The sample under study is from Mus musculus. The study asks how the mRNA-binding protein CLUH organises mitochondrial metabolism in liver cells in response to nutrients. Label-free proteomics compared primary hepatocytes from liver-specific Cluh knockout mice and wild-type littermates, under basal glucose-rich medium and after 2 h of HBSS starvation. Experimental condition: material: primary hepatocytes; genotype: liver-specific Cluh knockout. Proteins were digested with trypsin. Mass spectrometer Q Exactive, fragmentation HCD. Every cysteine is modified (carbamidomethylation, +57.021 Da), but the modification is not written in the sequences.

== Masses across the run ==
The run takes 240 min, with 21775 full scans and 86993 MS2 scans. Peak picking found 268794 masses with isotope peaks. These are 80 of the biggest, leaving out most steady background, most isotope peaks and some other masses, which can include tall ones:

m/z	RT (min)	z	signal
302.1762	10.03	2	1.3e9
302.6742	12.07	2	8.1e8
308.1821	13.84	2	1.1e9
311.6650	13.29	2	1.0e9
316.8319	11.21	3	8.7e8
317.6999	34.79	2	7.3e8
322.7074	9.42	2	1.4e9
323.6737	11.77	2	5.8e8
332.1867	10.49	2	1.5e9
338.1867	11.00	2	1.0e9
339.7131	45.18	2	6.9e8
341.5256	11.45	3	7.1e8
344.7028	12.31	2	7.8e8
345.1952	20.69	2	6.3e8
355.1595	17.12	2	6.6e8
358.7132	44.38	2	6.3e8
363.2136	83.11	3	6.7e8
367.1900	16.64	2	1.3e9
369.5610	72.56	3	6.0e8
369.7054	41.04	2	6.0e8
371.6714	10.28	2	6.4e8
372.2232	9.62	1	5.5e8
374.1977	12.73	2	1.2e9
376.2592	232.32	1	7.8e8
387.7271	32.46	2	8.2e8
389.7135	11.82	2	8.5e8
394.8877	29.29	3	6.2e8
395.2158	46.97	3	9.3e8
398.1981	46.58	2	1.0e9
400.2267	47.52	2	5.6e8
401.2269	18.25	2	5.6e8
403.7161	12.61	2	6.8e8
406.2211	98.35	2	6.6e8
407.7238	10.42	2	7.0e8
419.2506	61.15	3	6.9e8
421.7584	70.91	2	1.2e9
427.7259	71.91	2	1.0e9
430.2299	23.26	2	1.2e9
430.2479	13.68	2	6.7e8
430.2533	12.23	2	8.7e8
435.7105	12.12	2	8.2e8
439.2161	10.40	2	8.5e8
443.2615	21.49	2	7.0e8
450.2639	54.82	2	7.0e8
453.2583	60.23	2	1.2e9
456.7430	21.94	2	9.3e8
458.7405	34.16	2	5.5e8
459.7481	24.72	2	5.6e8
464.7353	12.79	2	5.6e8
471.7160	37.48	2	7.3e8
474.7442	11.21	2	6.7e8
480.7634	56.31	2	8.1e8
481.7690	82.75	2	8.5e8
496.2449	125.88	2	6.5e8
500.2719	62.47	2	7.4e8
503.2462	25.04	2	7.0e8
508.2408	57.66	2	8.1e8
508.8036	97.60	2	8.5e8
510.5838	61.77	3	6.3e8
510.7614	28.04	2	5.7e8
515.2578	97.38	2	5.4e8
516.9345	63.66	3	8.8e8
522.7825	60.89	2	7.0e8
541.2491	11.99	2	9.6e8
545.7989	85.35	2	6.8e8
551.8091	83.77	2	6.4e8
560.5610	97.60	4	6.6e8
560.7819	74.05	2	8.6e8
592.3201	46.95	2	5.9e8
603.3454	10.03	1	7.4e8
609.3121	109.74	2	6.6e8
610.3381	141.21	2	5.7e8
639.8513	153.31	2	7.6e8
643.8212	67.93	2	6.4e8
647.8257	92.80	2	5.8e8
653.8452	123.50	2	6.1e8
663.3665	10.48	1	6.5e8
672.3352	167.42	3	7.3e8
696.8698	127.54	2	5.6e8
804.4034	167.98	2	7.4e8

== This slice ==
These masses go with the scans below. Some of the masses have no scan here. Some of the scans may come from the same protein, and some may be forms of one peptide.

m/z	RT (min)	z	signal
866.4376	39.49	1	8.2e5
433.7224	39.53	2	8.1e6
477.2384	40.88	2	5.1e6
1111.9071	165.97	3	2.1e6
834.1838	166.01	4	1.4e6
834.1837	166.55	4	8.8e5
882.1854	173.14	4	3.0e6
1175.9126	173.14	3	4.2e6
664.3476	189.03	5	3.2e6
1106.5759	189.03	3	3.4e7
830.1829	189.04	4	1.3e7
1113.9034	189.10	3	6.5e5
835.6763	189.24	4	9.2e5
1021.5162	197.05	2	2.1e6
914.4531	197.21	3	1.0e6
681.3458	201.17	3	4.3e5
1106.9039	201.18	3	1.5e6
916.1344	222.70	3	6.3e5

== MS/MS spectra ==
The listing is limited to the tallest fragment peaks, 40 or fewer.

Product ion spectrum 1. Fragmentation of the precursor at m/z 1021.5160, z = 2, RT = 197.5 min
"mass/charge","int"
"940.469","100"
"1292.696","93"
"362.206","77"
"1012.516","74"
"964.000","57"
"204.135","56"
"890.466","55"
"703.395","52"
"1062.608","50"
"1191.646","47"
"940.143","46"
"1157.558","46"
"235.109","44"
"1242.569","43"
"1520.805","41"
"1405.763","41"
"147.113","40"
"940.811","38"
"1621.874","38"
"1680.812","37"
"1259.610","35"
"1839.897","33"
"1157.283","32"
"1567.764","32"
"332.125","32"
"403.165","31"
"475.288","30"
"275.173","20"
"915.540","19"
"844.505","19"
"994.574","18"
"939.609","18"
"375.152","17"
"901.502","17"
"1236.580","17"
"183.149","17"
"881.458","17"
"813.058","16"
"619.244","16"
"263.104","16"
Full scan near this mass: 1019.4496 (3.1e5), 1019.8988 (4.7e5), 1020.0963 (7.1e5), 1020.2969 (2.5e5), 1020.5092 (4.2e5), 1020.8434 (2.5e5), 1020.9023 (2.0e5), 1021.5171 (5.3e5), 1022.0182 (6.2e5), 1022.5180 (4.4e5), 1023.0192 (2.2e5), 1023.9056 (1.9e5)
Fragment matches:
  147.113 y1
  204.135 y2
  275.173 y3
  362.206 y4
  475.288 y5
  844.505 y9
  915.540 y10
  1062.608 y11
  1191.646 y12
  1292.696 y13
  1405.763 y14
  703.395 y14^2
  1520.805 y15
  1621.874 y16
  890.466 y18^2
  964.000 y19^2
  263.104 b2
  1567.764 b15
  1680.812 b16
  881.458 y18-H2O^2
  332.125 b3-H2O
  403.165 b4-H2O
  619.244 b6-H2O
  235.109 a2
  1012.516 parent-H2O^2
  375.152 int. SATD
Top candidate: DFSATDLTEFAARAALSAGK
Chance of being right: 0.99

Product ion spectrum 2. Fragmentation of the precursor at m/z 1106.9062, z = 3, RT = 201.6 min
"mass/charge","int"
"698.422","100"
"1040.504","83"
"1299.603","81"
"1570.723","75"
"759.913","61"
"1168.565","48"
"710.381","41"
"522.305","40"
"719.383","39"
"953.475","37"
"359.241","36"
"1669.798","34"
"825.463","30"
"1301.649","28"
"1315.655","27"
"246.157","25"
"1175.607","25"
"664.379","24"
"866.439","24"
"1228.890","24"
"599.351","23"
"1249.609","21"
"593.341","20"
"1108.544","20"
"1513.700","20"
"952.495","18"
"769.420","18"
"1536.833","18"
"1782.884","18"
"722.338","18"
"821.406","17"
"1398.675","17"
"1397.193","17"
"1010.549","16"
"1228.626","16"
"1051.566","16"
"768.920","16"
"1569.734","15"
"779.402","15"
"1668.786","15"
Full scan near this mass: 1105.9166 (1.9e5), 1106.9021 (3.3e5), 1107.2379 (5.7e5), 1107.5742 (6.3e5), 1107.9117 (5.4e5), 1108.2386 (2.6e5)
Fragment matches:
  246.157 y2
  359.241 y3
  522.305 y4
  593.341 y5
  664.379 y6
  779.402 y7
  866.439 y8
  953.475 y9
  1040.504 y10
  1168.565 y11
  1299.603 y12
  1398.675 y13
  1513.700 y14
  1570.723 y15
  1669.798 y16
  1782.884 y17
  599.351 b7
  698.422 b8
  719.383 b15^2
  1536.833 b16
  768.920 b16^2
  825.463 b17^2
  1010.549 b21^2
  710.381 b15-H2O^2
  759.913 b16-H2O^2
  769.420 b16^2 13C
Top candidate: AALSAGKVPPETIDSVIVGN(deam)VMQSSSDAAYLAR
Chance of being right: 0.98

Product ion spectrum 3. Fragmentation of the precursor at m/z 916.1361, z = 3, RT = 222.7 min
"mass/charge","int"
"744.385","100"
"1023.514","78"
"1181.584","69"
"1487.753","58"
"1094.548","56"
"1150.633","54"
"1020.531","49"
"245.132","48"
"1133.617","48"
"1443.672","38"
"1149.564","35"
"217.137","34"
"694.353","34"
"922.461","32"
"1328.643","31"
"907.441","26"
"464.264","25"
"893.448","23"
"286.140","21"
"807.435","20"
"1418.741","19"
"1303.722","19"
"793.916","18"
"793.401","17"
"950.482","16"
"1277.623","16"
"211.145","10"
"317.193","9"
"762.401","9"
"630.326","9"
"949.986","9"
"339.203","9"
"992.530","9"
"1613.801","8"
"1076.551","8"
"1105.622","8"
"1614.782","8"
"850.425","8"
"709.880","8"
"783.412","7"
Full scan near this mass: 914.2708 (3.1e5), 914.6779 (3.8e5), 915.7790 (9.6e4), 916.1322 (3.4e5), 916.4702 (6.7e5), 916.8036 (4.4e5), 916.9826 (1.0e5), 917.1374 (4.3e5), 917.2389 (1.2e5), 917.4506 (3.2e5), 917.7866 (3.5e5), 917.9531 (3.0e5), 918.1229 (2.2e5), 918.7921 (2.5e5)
Fragment matches:
  317.193 y3
  464.264 y4
  694.353 y6
  807.435 y7
  922.461 y8
  1023.514 y9
  1094.548 y10
  1181.584 y11
  1328.643 y12
  1443.672 y13
  1613.801 y14
  630.326 b6
  793.401 b7
  850.425 b8
  907.441 b9
  1020.531 b10
  1133.617 b11
  1303.722 b12
  1418.741 b13
  709.880 b13^2
  783.412 b14^2
  1076.551 y10-H2O
  1277.623 b24-H2O^2
  992.530 a10
  1105.622 a11
  286.140 int. K(ac)D
Top candidate: RTPFGAYGGLLK(ac)DFSATDLTEFAAR
Chance of being right: 0.90

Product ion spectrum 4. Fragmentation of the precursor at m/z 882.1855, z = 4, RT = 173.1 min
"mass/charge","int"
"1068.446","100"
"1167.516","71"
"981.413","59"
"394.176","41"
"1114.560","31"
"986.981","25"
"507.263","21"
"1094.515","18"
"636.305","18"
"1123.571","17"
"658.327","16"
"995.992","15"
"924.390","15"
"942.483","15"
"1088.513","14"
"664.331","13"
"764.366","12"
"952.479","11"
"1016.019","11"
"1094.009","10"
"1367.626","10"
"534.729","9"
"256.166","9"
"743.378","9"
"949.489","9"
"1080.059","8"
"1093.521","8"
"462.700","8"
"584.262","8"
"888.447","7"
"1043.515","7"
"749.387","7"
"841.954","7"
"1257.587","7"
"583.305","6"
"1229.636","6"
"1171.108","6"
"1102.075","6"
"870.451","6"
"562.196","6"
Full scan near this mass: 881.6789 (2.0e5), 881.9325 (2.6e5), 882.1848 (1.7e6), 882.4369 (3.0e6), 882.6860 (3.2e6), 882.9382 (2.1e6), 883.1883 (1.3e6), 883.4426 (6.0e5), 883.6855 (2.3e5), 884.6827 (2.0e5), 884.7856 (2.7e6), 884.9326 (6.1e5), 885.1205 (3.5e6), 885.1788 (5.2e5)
Fragment matches:
  394.176 y3
  507.263 y4
  636.305 y5
  764.366 y6
  924.390 y7
  462.700 y7^2
  981.413 y8
  1068.446 y9
  534.729 y9^2
  1167.516 y10
  584.262 y10^2
  1367.626 y12
  256.166 b3
  583.305 b6
  841.954 b16^2
  870.451 b17^2
  942.483 b19^2
  1016.019 b20^2
  1080.059 b21^2
  1123.571 b22^2
  1229.636 b24^2
  1114.560 b22-H2O^2
  1171.108 b23-H2O^2
Top candidate: VGVPTETGALTLNRLCGSGFQSIVSGCQEICSK
Chance of being right: 0.99

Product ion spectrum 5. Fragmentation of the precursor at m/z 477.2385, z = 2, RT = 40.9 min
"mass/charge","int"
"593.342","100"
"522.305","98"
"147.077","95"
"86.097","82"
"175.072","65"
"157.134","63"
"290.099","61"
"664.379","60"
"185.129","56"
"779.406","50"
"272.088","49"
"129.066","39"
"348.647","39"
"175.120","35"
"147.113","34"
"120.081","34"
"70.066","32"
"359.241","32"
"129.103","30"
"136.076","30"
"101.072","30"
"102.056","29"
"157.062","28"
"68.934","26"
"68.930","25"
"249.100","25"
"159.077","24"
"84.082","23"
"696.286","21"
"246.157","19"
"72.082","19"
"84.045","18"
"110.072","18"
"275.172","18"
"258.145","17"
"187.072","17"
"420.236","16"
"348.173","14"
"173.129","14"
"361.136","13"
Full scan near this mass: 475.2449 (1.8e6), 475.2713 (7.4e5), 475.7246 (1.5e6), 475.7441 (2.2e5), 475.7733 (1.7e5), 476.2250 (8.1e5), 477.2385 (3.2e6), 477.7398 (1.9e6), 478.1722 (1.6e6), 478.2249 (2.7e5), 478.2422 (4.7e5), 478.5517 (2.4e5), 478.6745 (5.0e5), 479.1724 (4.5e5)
Compared with scan 2, this peptide measures about 2365.23 Da lighter. Shared peaks include scan 2's y2, y3, y4, y5, y6 and y7.
Fragment matches:
  175.120 y1
  246.157 y2
  359.241 y3
  522.305 y4
  593.342 y5
  664.379 y6
  779.406 y7
  175.072 b2
  290.099 b3
  361.136 b4
  157.062 b2-H2O
  272.088 b3-H2O
  147.077 a2
  157.134 int. LA-CO
  159.077 int. DA-CO
  185.129 int. LA
  187.072 int. DA
  86.097 immonium L/I
  136.076 immonium Y
Top candidate: SSDAAYLAR
Chance of being right: 0.99

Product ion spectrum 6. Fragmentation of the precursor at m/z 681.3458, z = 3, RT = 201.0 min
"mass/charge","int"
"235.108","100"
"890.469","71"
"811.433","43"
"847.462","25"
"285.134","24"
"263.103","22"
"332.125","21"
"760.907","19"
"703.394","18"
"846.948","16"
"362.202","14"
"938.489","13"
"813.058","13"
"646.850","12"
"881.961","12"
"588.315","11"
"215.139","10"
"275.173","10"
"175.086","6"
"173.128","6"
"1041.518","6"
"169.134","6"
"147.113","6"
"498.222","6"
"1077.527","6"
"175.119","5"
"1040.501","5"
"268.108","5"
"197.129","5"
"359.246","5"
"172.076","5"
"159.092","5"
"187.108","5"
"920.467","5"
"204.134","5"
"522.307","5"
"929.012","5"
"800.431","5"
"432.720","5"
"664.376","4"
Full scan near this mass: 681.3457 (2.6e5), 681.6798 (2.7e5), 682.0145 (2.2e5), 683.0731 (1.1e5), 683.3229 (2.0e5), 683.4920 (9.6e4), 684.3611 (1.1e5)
Same neutral mass as scan 1, in a different charge state, but 4 min later. Recurring here: scan 1's b2, y1, y2, y3, y4, y14^2 and y18^2.
Fragment matches:
  147.113 y1
  204.134 y2
  275.173 y3
  362.202 y4
  646.850 y13^2
  703.394 y14^2
  760.907 y15^2
  811.433 y16^2
  846.948 y17^2
  890.469 y18^2
  263.103 b2
  187.108 y2-NH3
  881.961 y18-NH3^2
  332.125 b3-H2O
  235.108 a2
  197.129 int. LT-H2O
  215.139 int. LT
Top candidate: DFSATDLTEFAARAALSAGK
Chance of being right: 0.99

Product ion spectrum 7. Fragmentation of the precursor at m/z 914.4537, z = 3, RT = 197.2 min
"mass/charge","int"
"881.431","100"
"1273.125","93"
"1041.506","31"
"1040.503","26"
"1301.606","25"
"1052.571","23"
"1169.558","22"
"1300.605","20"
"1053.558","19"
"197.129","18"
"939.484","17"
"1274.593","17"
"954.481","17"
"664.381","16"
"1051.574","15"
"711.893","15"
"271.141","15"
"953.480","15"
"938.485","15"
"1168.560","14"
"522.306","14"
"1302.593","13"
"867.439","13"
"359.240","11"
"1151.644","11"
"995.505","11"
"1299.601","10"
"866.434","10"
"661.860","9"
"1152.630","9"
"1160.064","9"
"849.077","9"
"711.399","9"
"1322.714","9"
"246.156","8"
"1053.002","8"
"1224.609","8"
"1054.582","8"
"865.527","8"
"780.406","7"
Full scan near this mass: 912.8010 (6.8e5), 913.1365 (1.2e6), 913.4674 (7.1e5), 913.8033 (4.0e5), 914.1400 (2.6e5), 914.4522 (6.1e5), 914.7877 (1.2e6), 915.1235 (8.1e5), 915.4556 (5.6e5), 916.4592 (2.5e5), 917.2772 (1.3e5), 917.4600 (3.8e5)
Fragment matches: no assignments
Top candidate: not identified

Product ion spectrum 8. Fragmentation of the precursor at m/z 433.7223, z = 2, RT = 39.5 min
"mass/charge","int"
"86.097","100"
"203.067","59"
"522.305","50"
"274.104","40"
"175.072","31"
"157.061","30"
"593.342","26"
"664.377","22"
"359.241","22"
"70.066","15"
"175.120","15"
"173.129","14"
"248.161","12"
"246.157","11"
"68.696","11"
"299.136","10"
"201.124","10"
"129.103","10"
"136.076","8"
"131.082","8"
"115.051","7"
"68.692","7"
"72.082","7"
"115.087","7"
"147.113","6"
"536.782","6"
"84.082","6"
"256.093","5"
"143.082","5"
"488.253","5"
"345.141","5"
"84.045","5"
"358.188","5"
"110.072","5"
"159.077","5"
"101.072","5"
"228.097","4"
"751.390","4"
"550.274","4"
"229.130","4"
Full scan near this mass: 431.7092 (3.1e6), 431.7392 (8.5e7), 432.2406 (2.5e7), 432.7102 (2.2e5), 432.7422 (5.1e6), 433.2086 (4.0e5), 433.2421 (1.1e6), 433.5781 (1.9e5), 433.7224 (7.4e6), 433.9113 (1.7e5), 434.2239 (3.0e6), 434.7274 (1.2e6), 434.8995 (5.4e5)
Relative to scan 5, the neutral mass is about 87.03 Da lighter. The peaks in common include scan 5's y1, y2, y3, y4, y5 and y6. Shifted by that mass: that scan's b3 to 203.067 (b2 here), b4 to 274.104 (b3 here).
Fragment matches:
  175.120 y1
  246.157 y2
  359.241 y3
  522.305 y4
  593.342 y5
  664.377 y6
  203.067 b2
  274.104 b3
  345.141 b4
  229.130 y2-NH3
  256.093 b3-H2O
  175.072 a2
  115.087 int. AA-CO
  143.082 int. AA
  86.097 immonium L/I
  136.076 immonium Y
Top candidate: SDAAYLAR
Chance of being right: 0.99

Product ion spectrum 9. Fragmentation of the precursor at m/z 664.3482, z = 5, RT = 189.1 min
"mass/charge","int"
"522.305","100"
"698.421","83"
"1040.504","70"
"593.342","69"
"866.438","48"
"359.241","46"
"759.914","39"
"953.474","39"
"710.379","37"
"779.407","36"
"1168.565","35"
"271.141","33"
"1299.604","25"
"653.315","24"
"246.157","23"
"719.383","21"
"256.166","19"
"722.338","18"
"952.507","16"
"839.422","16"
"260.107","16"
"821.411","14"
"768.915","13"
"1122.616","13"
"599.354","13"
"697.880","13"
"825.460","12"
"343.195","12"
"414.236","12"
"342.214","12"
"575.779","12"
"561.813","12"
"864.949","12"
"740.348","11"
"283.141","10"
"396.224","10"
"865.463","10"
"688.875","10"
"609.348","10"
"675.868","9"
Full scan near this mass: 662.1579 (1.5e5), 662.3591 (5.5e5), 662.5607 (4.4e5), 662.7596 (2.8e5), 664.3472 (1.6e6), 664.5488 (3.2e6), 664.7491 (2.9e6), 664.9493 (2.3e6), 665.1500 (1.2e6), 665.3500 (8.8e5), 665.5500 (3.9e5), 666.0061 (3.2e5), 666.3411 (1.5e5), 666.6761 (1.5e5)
Relative to scan 2, this peptide measures about 0.99 Da lighter. The peaks in common include scan 2's y4, y5, y7, y8, y9, y10, y11 and y12.
Fragment matches:
  246.157 y2
  359.241 y3
  522.305 y4
  593.342 y5
  779.407 y7
  866.438 y8
  953.474 y9
  1040.504 y10
  1168.565 y11
  1299.604 y12
  256.166 b3
  343.195 b4
  414.236 b5
  599.354 b7
  698.421 b8
  1122.616 b12
  561.813 b12^2
  675.868 b14^2
  719.383 b15^2
  768.915 b16^2
  825.460 b17^2
  342.214 y3-NH3
  575.779 y11-H2O^2
  396.224 b5-H2O
  609.348 b13-H2O^2
  710.379 b15-H2O^2
  759.914 b16-H2O^2
  260.107 int. MQ
  271.141 int. VGN
  653.315 int. PPETID
Top candidate: AALSAGKVPPETIDSVIVGNVMQSSSDAAYLAR
Chance of being right: 0.99

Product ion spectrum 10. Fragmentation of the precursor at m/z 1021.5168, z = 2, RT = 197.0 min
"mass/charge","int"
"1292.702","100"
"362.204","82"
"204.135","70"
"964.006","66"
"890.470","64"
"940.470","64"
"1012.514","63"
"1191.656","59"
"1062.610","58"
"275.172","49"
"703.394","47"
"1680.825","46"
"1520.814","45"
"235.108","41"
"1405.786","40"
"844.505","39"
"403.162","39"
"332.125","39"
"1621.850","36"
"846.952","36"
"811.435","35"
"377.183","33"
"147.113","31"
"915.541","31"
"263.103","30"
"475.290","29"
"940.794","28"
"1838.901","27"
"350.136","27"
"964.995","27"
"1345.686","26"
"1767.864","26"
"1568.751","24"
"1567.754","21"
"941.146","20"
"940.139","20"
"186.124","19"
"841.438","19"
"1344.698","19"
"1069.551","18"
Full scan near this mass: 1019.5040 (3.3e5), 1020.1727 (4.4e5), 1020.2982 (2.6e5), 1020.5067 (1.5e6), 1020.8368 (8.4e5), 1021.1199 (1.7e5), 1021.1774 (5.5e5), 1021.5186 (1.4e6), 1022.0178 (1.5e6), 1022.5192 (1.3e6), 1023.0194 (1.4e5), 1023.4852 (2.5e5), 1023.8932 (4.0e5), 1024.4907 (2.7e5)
Same precursor as scan 1 and at about the same time. Shared peaks include that scan's y12, y13, y14, y14^2, y15, y16, y18^2 and y19^2.
Fragment matches:
  147.113 y1
  204.135 y2
  275.172 y3
  362.204 y4
  475.290 y5
  844.505 y9
  915.541 y10
  1062.610 y11
  1191.656 y12
  1292.702 y13
  1405.786 y14
  703.394 y14^2
  1520.814 y15
  1621.850 y16
  811.435 y16^2
  846.952 y17^2
  890.470 y18^2
  964.006 y19^2
  263.103 b2
  350.136 b3
  1567.754 b15
  1680.825 b16
  1767.864 b17
  1838.901 b18
  186.124 y2-H2O
  332.125 b3-H2O
  403.162 b4-H2O
  235.108 a2
  1012.514 parent-H2O^2
  1568.751 b15 13C
Top candidate: DFSATDLTEFAARAALSAGK
Chance of being right: 0.99

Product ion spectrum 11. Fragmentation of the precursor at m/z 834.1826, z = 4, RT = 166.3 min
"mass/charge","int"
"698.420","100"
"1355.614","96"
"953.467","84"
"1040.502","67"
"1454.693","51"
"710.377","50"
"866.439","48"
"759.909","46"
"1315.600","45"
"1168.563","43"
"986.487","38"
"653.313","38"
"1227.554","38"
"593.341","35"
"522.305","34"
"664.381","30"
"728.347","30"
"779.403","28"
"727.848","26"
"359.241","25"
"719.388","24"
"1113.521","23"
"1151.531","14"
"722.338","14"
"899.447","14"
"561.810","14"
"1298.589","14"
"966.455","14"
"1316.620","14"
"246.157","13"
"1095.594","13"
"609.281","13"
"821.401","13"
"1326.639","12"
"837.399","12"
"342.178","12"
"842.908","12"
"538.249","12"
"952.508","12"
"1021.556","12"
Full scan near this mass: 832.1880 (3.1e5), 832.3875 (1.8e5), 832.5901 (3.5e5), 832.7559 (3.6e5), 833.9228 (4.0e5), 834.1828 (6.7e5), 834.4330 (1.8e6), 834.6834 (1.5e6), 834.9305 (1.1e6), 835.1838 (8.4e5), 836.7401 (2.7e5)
Against scan 9, this peptide measures about 16.00 Da heavier. The peaks in common include that scan's y3, y4, y5, y7, y8, y9, y10 and y11. Moved by the same mass: that scan's y12 to 1315.600.
Fragment matches:
  246.157 y2
  359.241 y3
  522.305 y4
  593.341 y5
  664.381 y6
  779.403 y7
  866.439 y8
  953.467 y9
  1040.502 y10
  1168.563 y11
  1315.600 y12
  842.908 y16^2
  899.447 y17^2
  698.420 b8
  561.810 b12^2
  719.388 b15^2
  1151.531 y11-NH3
  710.377 b15-H2O^2
  759.909 b16-H2O^2
  653.313 int. PPETID
Top candidate: AALSAGKVPPETIDSVIVGNVM(ox)QSSSDAAYLAR
Chance of being right: 0.99

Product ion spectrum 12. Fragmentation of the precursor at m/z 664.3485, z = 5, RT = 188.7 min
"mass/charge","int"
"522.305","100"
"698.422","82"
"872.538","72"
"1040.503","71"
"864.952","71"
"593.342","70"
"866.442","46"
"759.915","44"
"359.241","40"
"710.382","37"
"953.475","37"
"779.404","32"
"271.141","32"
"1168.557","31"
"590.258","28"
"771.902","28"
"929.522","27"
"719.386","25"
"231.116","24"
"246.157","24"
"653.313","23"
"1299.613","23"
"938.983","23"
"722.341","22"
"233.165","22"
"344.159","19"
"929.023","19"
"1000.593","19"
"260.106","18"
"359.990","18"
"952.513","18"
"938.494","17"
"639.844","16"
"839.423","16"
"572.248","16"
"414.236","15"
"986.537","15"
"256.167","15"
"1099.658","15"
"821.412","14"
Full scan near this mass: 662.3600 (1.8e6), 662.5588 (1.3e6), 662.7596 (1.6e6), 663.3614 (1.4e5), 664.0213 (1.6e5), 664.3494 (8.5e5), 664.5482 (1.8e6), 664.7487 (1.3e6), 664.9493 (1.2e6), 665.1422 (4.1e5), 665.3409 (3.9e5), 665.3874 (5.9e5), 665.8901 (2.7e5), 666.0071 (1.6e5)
The same precursor as scan 9 and at about the same time. Recurring here: scan 9's y4, y5, y7, y8, y9, y10, y11 and y12.
Fragment matches:
  246.157 y2
  359.241 y3
  522.305 y4
  593.342 y5
  779.404 y7
  866.442 y8
  953.475 y9
  1040.503 y10
  1168.557 y11
  1299.613 y12
  256.167 b3
  414.236 b5
  698.422 b8
  719.386 b15^2
  710.382 b15-H2O^2
  759.915 b16-H2O^2
  231.116 int. VM
  260.106 int. MQ
  271.141 int. VGN
  653.313 int. PPETID
Top candidate: AALSAGKVPPETIDSVIVGNVMQSSSDAAYLAR
Chance of being right: 0.90

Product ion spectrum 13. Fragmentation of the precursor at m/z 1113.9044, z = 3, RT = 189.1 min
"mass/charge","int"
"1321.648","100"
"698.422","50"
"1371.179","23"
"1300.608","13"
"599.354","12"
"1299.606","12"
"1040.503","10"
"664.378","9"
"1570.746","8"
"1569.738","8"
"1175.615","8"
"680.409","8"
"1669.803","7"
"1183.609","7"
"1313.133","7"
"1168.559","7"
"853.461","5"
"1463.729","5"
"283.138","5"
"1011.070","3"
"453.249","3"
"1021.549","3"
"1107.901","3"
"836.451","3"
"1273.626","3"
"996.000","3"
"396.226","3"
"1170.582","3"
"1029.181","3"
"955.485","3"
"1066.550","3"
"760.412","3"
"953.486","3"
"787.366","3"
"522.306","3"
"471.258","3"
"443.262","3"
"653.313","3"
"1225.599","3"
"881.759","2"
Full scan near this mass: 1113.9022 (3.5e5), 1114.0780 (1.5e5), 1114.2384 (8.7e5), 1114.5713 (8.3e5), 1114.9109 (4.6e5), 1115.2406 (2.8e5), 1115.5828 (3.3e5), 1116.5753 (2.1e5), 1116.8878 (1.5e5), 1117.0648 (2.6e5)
Fragment matches:
  522.306 y4
  664.378 y6
  1040.503 y10
  1168.559 y11
  1299.606 y12
  1569.738 y15
  1321.648 y25^2
  1371.179 y26^2
  1463.729 y28^2
  1066.550 y31^3
  471.258 b6
  599.354 b7
  698.422 b8
  836.451 b17^2
  1313.133 y25-NH3^2
  396.226 b5-H2O
  453.249 b6-H2O
  680.409 b8-H2O
  443.262 a6
  1107.901 parent-H2O^3
  1300.608 y12 13C
  1570.746 y15 13C
Top candidate: AALSAGKVPPETIDSVIVGNVMQSSSDAAYLAR + a sodium ion in place of a proton (+21.982 Da) (site open)
Chance of being right: 0.40

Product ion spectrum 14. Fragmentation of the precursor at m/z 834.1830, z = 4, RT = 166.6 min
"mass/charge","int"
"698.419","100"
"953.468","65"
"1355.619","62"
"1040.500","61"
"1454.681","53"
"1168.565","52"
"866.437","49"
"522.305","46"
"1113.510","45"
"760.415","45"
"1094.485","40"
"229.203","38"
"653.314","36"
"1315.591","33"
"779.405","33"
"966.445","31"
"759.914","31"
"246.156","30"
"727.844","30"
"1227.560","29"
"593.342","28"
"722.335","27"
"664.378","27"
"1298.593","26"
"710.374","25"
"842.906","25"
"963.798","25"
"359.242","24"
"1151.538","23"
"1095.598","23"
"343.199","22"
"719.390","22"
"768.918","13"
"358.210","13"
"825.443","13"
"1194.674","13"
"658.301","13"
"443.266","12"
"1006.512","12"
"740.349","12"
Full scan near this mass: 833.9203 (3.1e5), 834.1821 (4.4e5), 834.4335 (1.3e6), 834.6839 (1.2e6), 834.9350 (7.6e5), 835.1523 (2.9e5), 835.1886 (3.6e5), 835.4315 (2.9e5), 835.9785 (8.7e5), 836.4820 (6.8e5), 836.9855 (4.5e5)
The same precursor as scan 11 and at about the same time. Recurring here: that scan's y6, y7, y8, y9, y10, y11, y12 and y16^2.
Fragment matches:
  246.156 y2
  359.242 y3
  522.305 y4
  593.342 y5
  664.378 y6
  779.405 y7
  866.437 y8
  953.468 y9
  1040.500 y10
  1168.565 y11
  1315.591 y12
  658.301 y12^2
  842.906 y16^2
  343.199 b4
  698.419 b8
  719.390 b15^2
  768.918 b16^2
  1151.538 y11-NH3
  710.374 b15-H2O^2
  759.914 b16-H2O^2
  653.314 int. PPETID
  760.415 b16-H2O^2 13C
Top candidate: AALSAGKVPPETIDSVIVGNVM(ox)QSSSDAAYLAR
Chance of being right: 0.99

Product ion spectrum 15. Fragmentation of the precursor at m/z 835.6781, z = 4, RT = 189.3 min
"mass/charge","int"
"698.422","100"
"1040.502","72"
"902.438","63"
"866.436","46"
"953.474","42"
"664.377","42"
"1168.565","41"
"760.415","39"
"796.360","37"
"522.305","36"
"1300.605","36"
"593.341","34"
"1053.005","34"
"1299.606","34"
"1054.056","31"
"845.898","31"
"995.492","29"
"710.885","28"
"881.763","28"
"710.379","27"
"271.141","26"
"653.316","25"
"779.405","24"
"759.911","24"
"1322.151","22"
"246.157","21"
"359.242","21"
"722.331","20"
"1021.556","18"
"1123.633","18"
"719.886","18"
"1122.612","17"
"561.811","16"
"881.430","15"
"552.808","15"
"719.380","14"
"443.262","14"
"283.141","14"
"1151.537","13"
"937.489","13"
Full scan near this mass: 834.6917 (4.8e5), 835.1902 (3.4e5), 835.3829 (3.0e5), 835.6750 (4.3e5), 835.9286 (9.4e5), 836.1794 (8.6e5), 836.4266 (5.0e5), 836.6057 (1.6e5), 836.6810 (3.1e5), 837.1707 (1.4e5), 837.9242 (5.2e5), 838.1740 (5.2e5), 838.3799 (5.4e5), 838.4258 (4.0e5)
Fragment matches: no assignments
Top candidate: unassigned

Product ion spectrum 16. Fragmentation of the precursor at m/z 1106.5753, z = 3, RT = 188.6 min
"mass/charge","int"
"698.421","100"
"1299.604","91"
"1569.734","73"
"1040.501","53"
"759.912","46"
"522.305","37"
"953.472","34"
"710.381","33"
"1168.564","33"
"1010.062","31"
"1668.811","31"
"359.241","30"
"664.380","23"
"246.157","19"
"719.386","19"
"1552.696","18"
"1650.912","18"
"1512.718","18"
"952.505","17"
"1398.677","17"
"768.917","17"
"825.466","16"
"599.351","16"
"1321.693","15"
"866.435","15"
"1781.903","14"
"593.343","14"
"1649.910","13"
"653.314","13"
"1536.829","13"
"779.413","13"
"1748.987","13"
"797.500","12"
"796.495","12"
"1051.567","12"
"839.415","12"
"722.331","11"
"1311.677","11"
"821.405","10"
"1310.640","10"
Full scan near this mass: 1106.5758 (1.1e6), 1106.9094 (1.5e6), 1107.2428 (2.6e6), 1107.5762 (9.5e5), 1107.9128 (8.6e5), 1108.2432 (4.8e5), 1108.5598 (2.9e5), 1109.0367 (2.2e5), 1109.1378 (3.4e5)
Same neutral mass as scan 9, in a different charge state and at about the same time. Shared peaks include that scan's y4, y5, y7, y8, y9, y10, y11 and y12.
Fragment matches:
  246.157 y2
  359.241 y3
  522.305 y4
  593.343 y5
  664.380 y6
  779.413 y7
  866.435 y8
  953.472 y9
  1040.501 y10
  1168.564 y11
  1299.604 y12
  1398.677 y13
  1512.718 y14
  1569.734 y15
  1668.811 y16
  1781.903 y17
  1310.640 y25^2
  599.351 b7
  698.421 b8
  719.386 b15^2
  1536.829 b16
  768.917 b16^2
  1649.910 b17
  825.466 b17^2
  1748.987 b18
  1010.062 b21^2
  1552.696 y15-NH3
  710.381 b15-H2O^2
  759.912 b16-H2O^2
  653.314 int. PPETID
  1650.912 b17 13C
Top candidate: AALSAGKVPPETIDSVIVGNVMQSSSDAAYLAR
Chance of being right: 0.99

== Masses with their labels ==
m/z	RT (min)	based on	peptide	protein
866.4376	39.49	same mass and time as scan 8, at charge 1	SDAAYLAR	Acaa2
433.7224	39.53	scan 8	SDAAYLAR	Acaa2
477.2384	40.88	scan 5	SSDAAYLAR	Acaa2
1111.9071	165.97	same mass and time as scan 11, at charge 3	AALSAGKVPPETIDSVIVGNVM(ox)QSSSDAAYLAR	Acaa2
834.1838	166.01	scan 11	AALSAGKVPPETIDSVIVGNVM(ox)QSSSDAAYLAR	Acaa2
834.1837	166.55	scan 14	AALSAGKVPPETIDSVIVGNVM(ox)QSSSDAAYLAR	Acaa2
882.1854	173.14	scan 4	VGVPTETGALTLNRLCGSGFQSIVSGCQEICSK	Acaa2
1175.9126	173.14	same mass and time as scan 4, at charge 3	VGVPTETGALTLNRLCGSGFQSIVSGCQEICSK	Acaa2
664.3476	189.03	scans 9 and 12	AALSAGKVPPETIDSVIVGNVMQSSSDAAYLAR	Acaa2
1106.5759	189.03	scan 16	AALSAGKVPPETIDSVIVGNVMQSSSDAAYLAR	Acaa2
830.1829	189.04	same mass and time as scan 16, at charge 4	AALSAGKVPPETIDSVIVGNVMQSSSDAAYLAR	Acaa2
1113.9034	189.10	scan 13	AALSAGKVPPETIDSVIVGNVMQSSSDAAYLAR with a sodium ion in place of a proton (+21.982 Da); the site is not settled (only a guess)	Acaa2, if the peptide is right
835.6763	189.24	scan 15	unlabelled	-
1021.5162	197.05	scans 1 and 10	DFSATDLTEFAARAALSAGK	Acaa2
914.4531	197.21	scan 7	unlabelled	-
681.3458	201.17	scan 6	DFSATDLTEFAARAALSAGK	Acaa2
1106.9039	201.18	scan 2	AALSAGKVPPETIDSVIVGN(deam)VMQSSSDAAYLAR	Acaa2
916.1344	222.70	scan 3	RTPFGAYGGLLK(ac)DFSATDLTEFAAR	Acaa2

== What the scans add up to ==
- Scans 1, 2, 3, 4, 5, 6, 8, 9, 10, 11, 12, 14 and 16: 6 peptides of 3-ketoacyl-CoA thiolase, mitochondrial (Acaa2, Q8BWT1). These scans cover residues 14-71 and 77-109 of its 397 residues. Scan 13 may belong here too.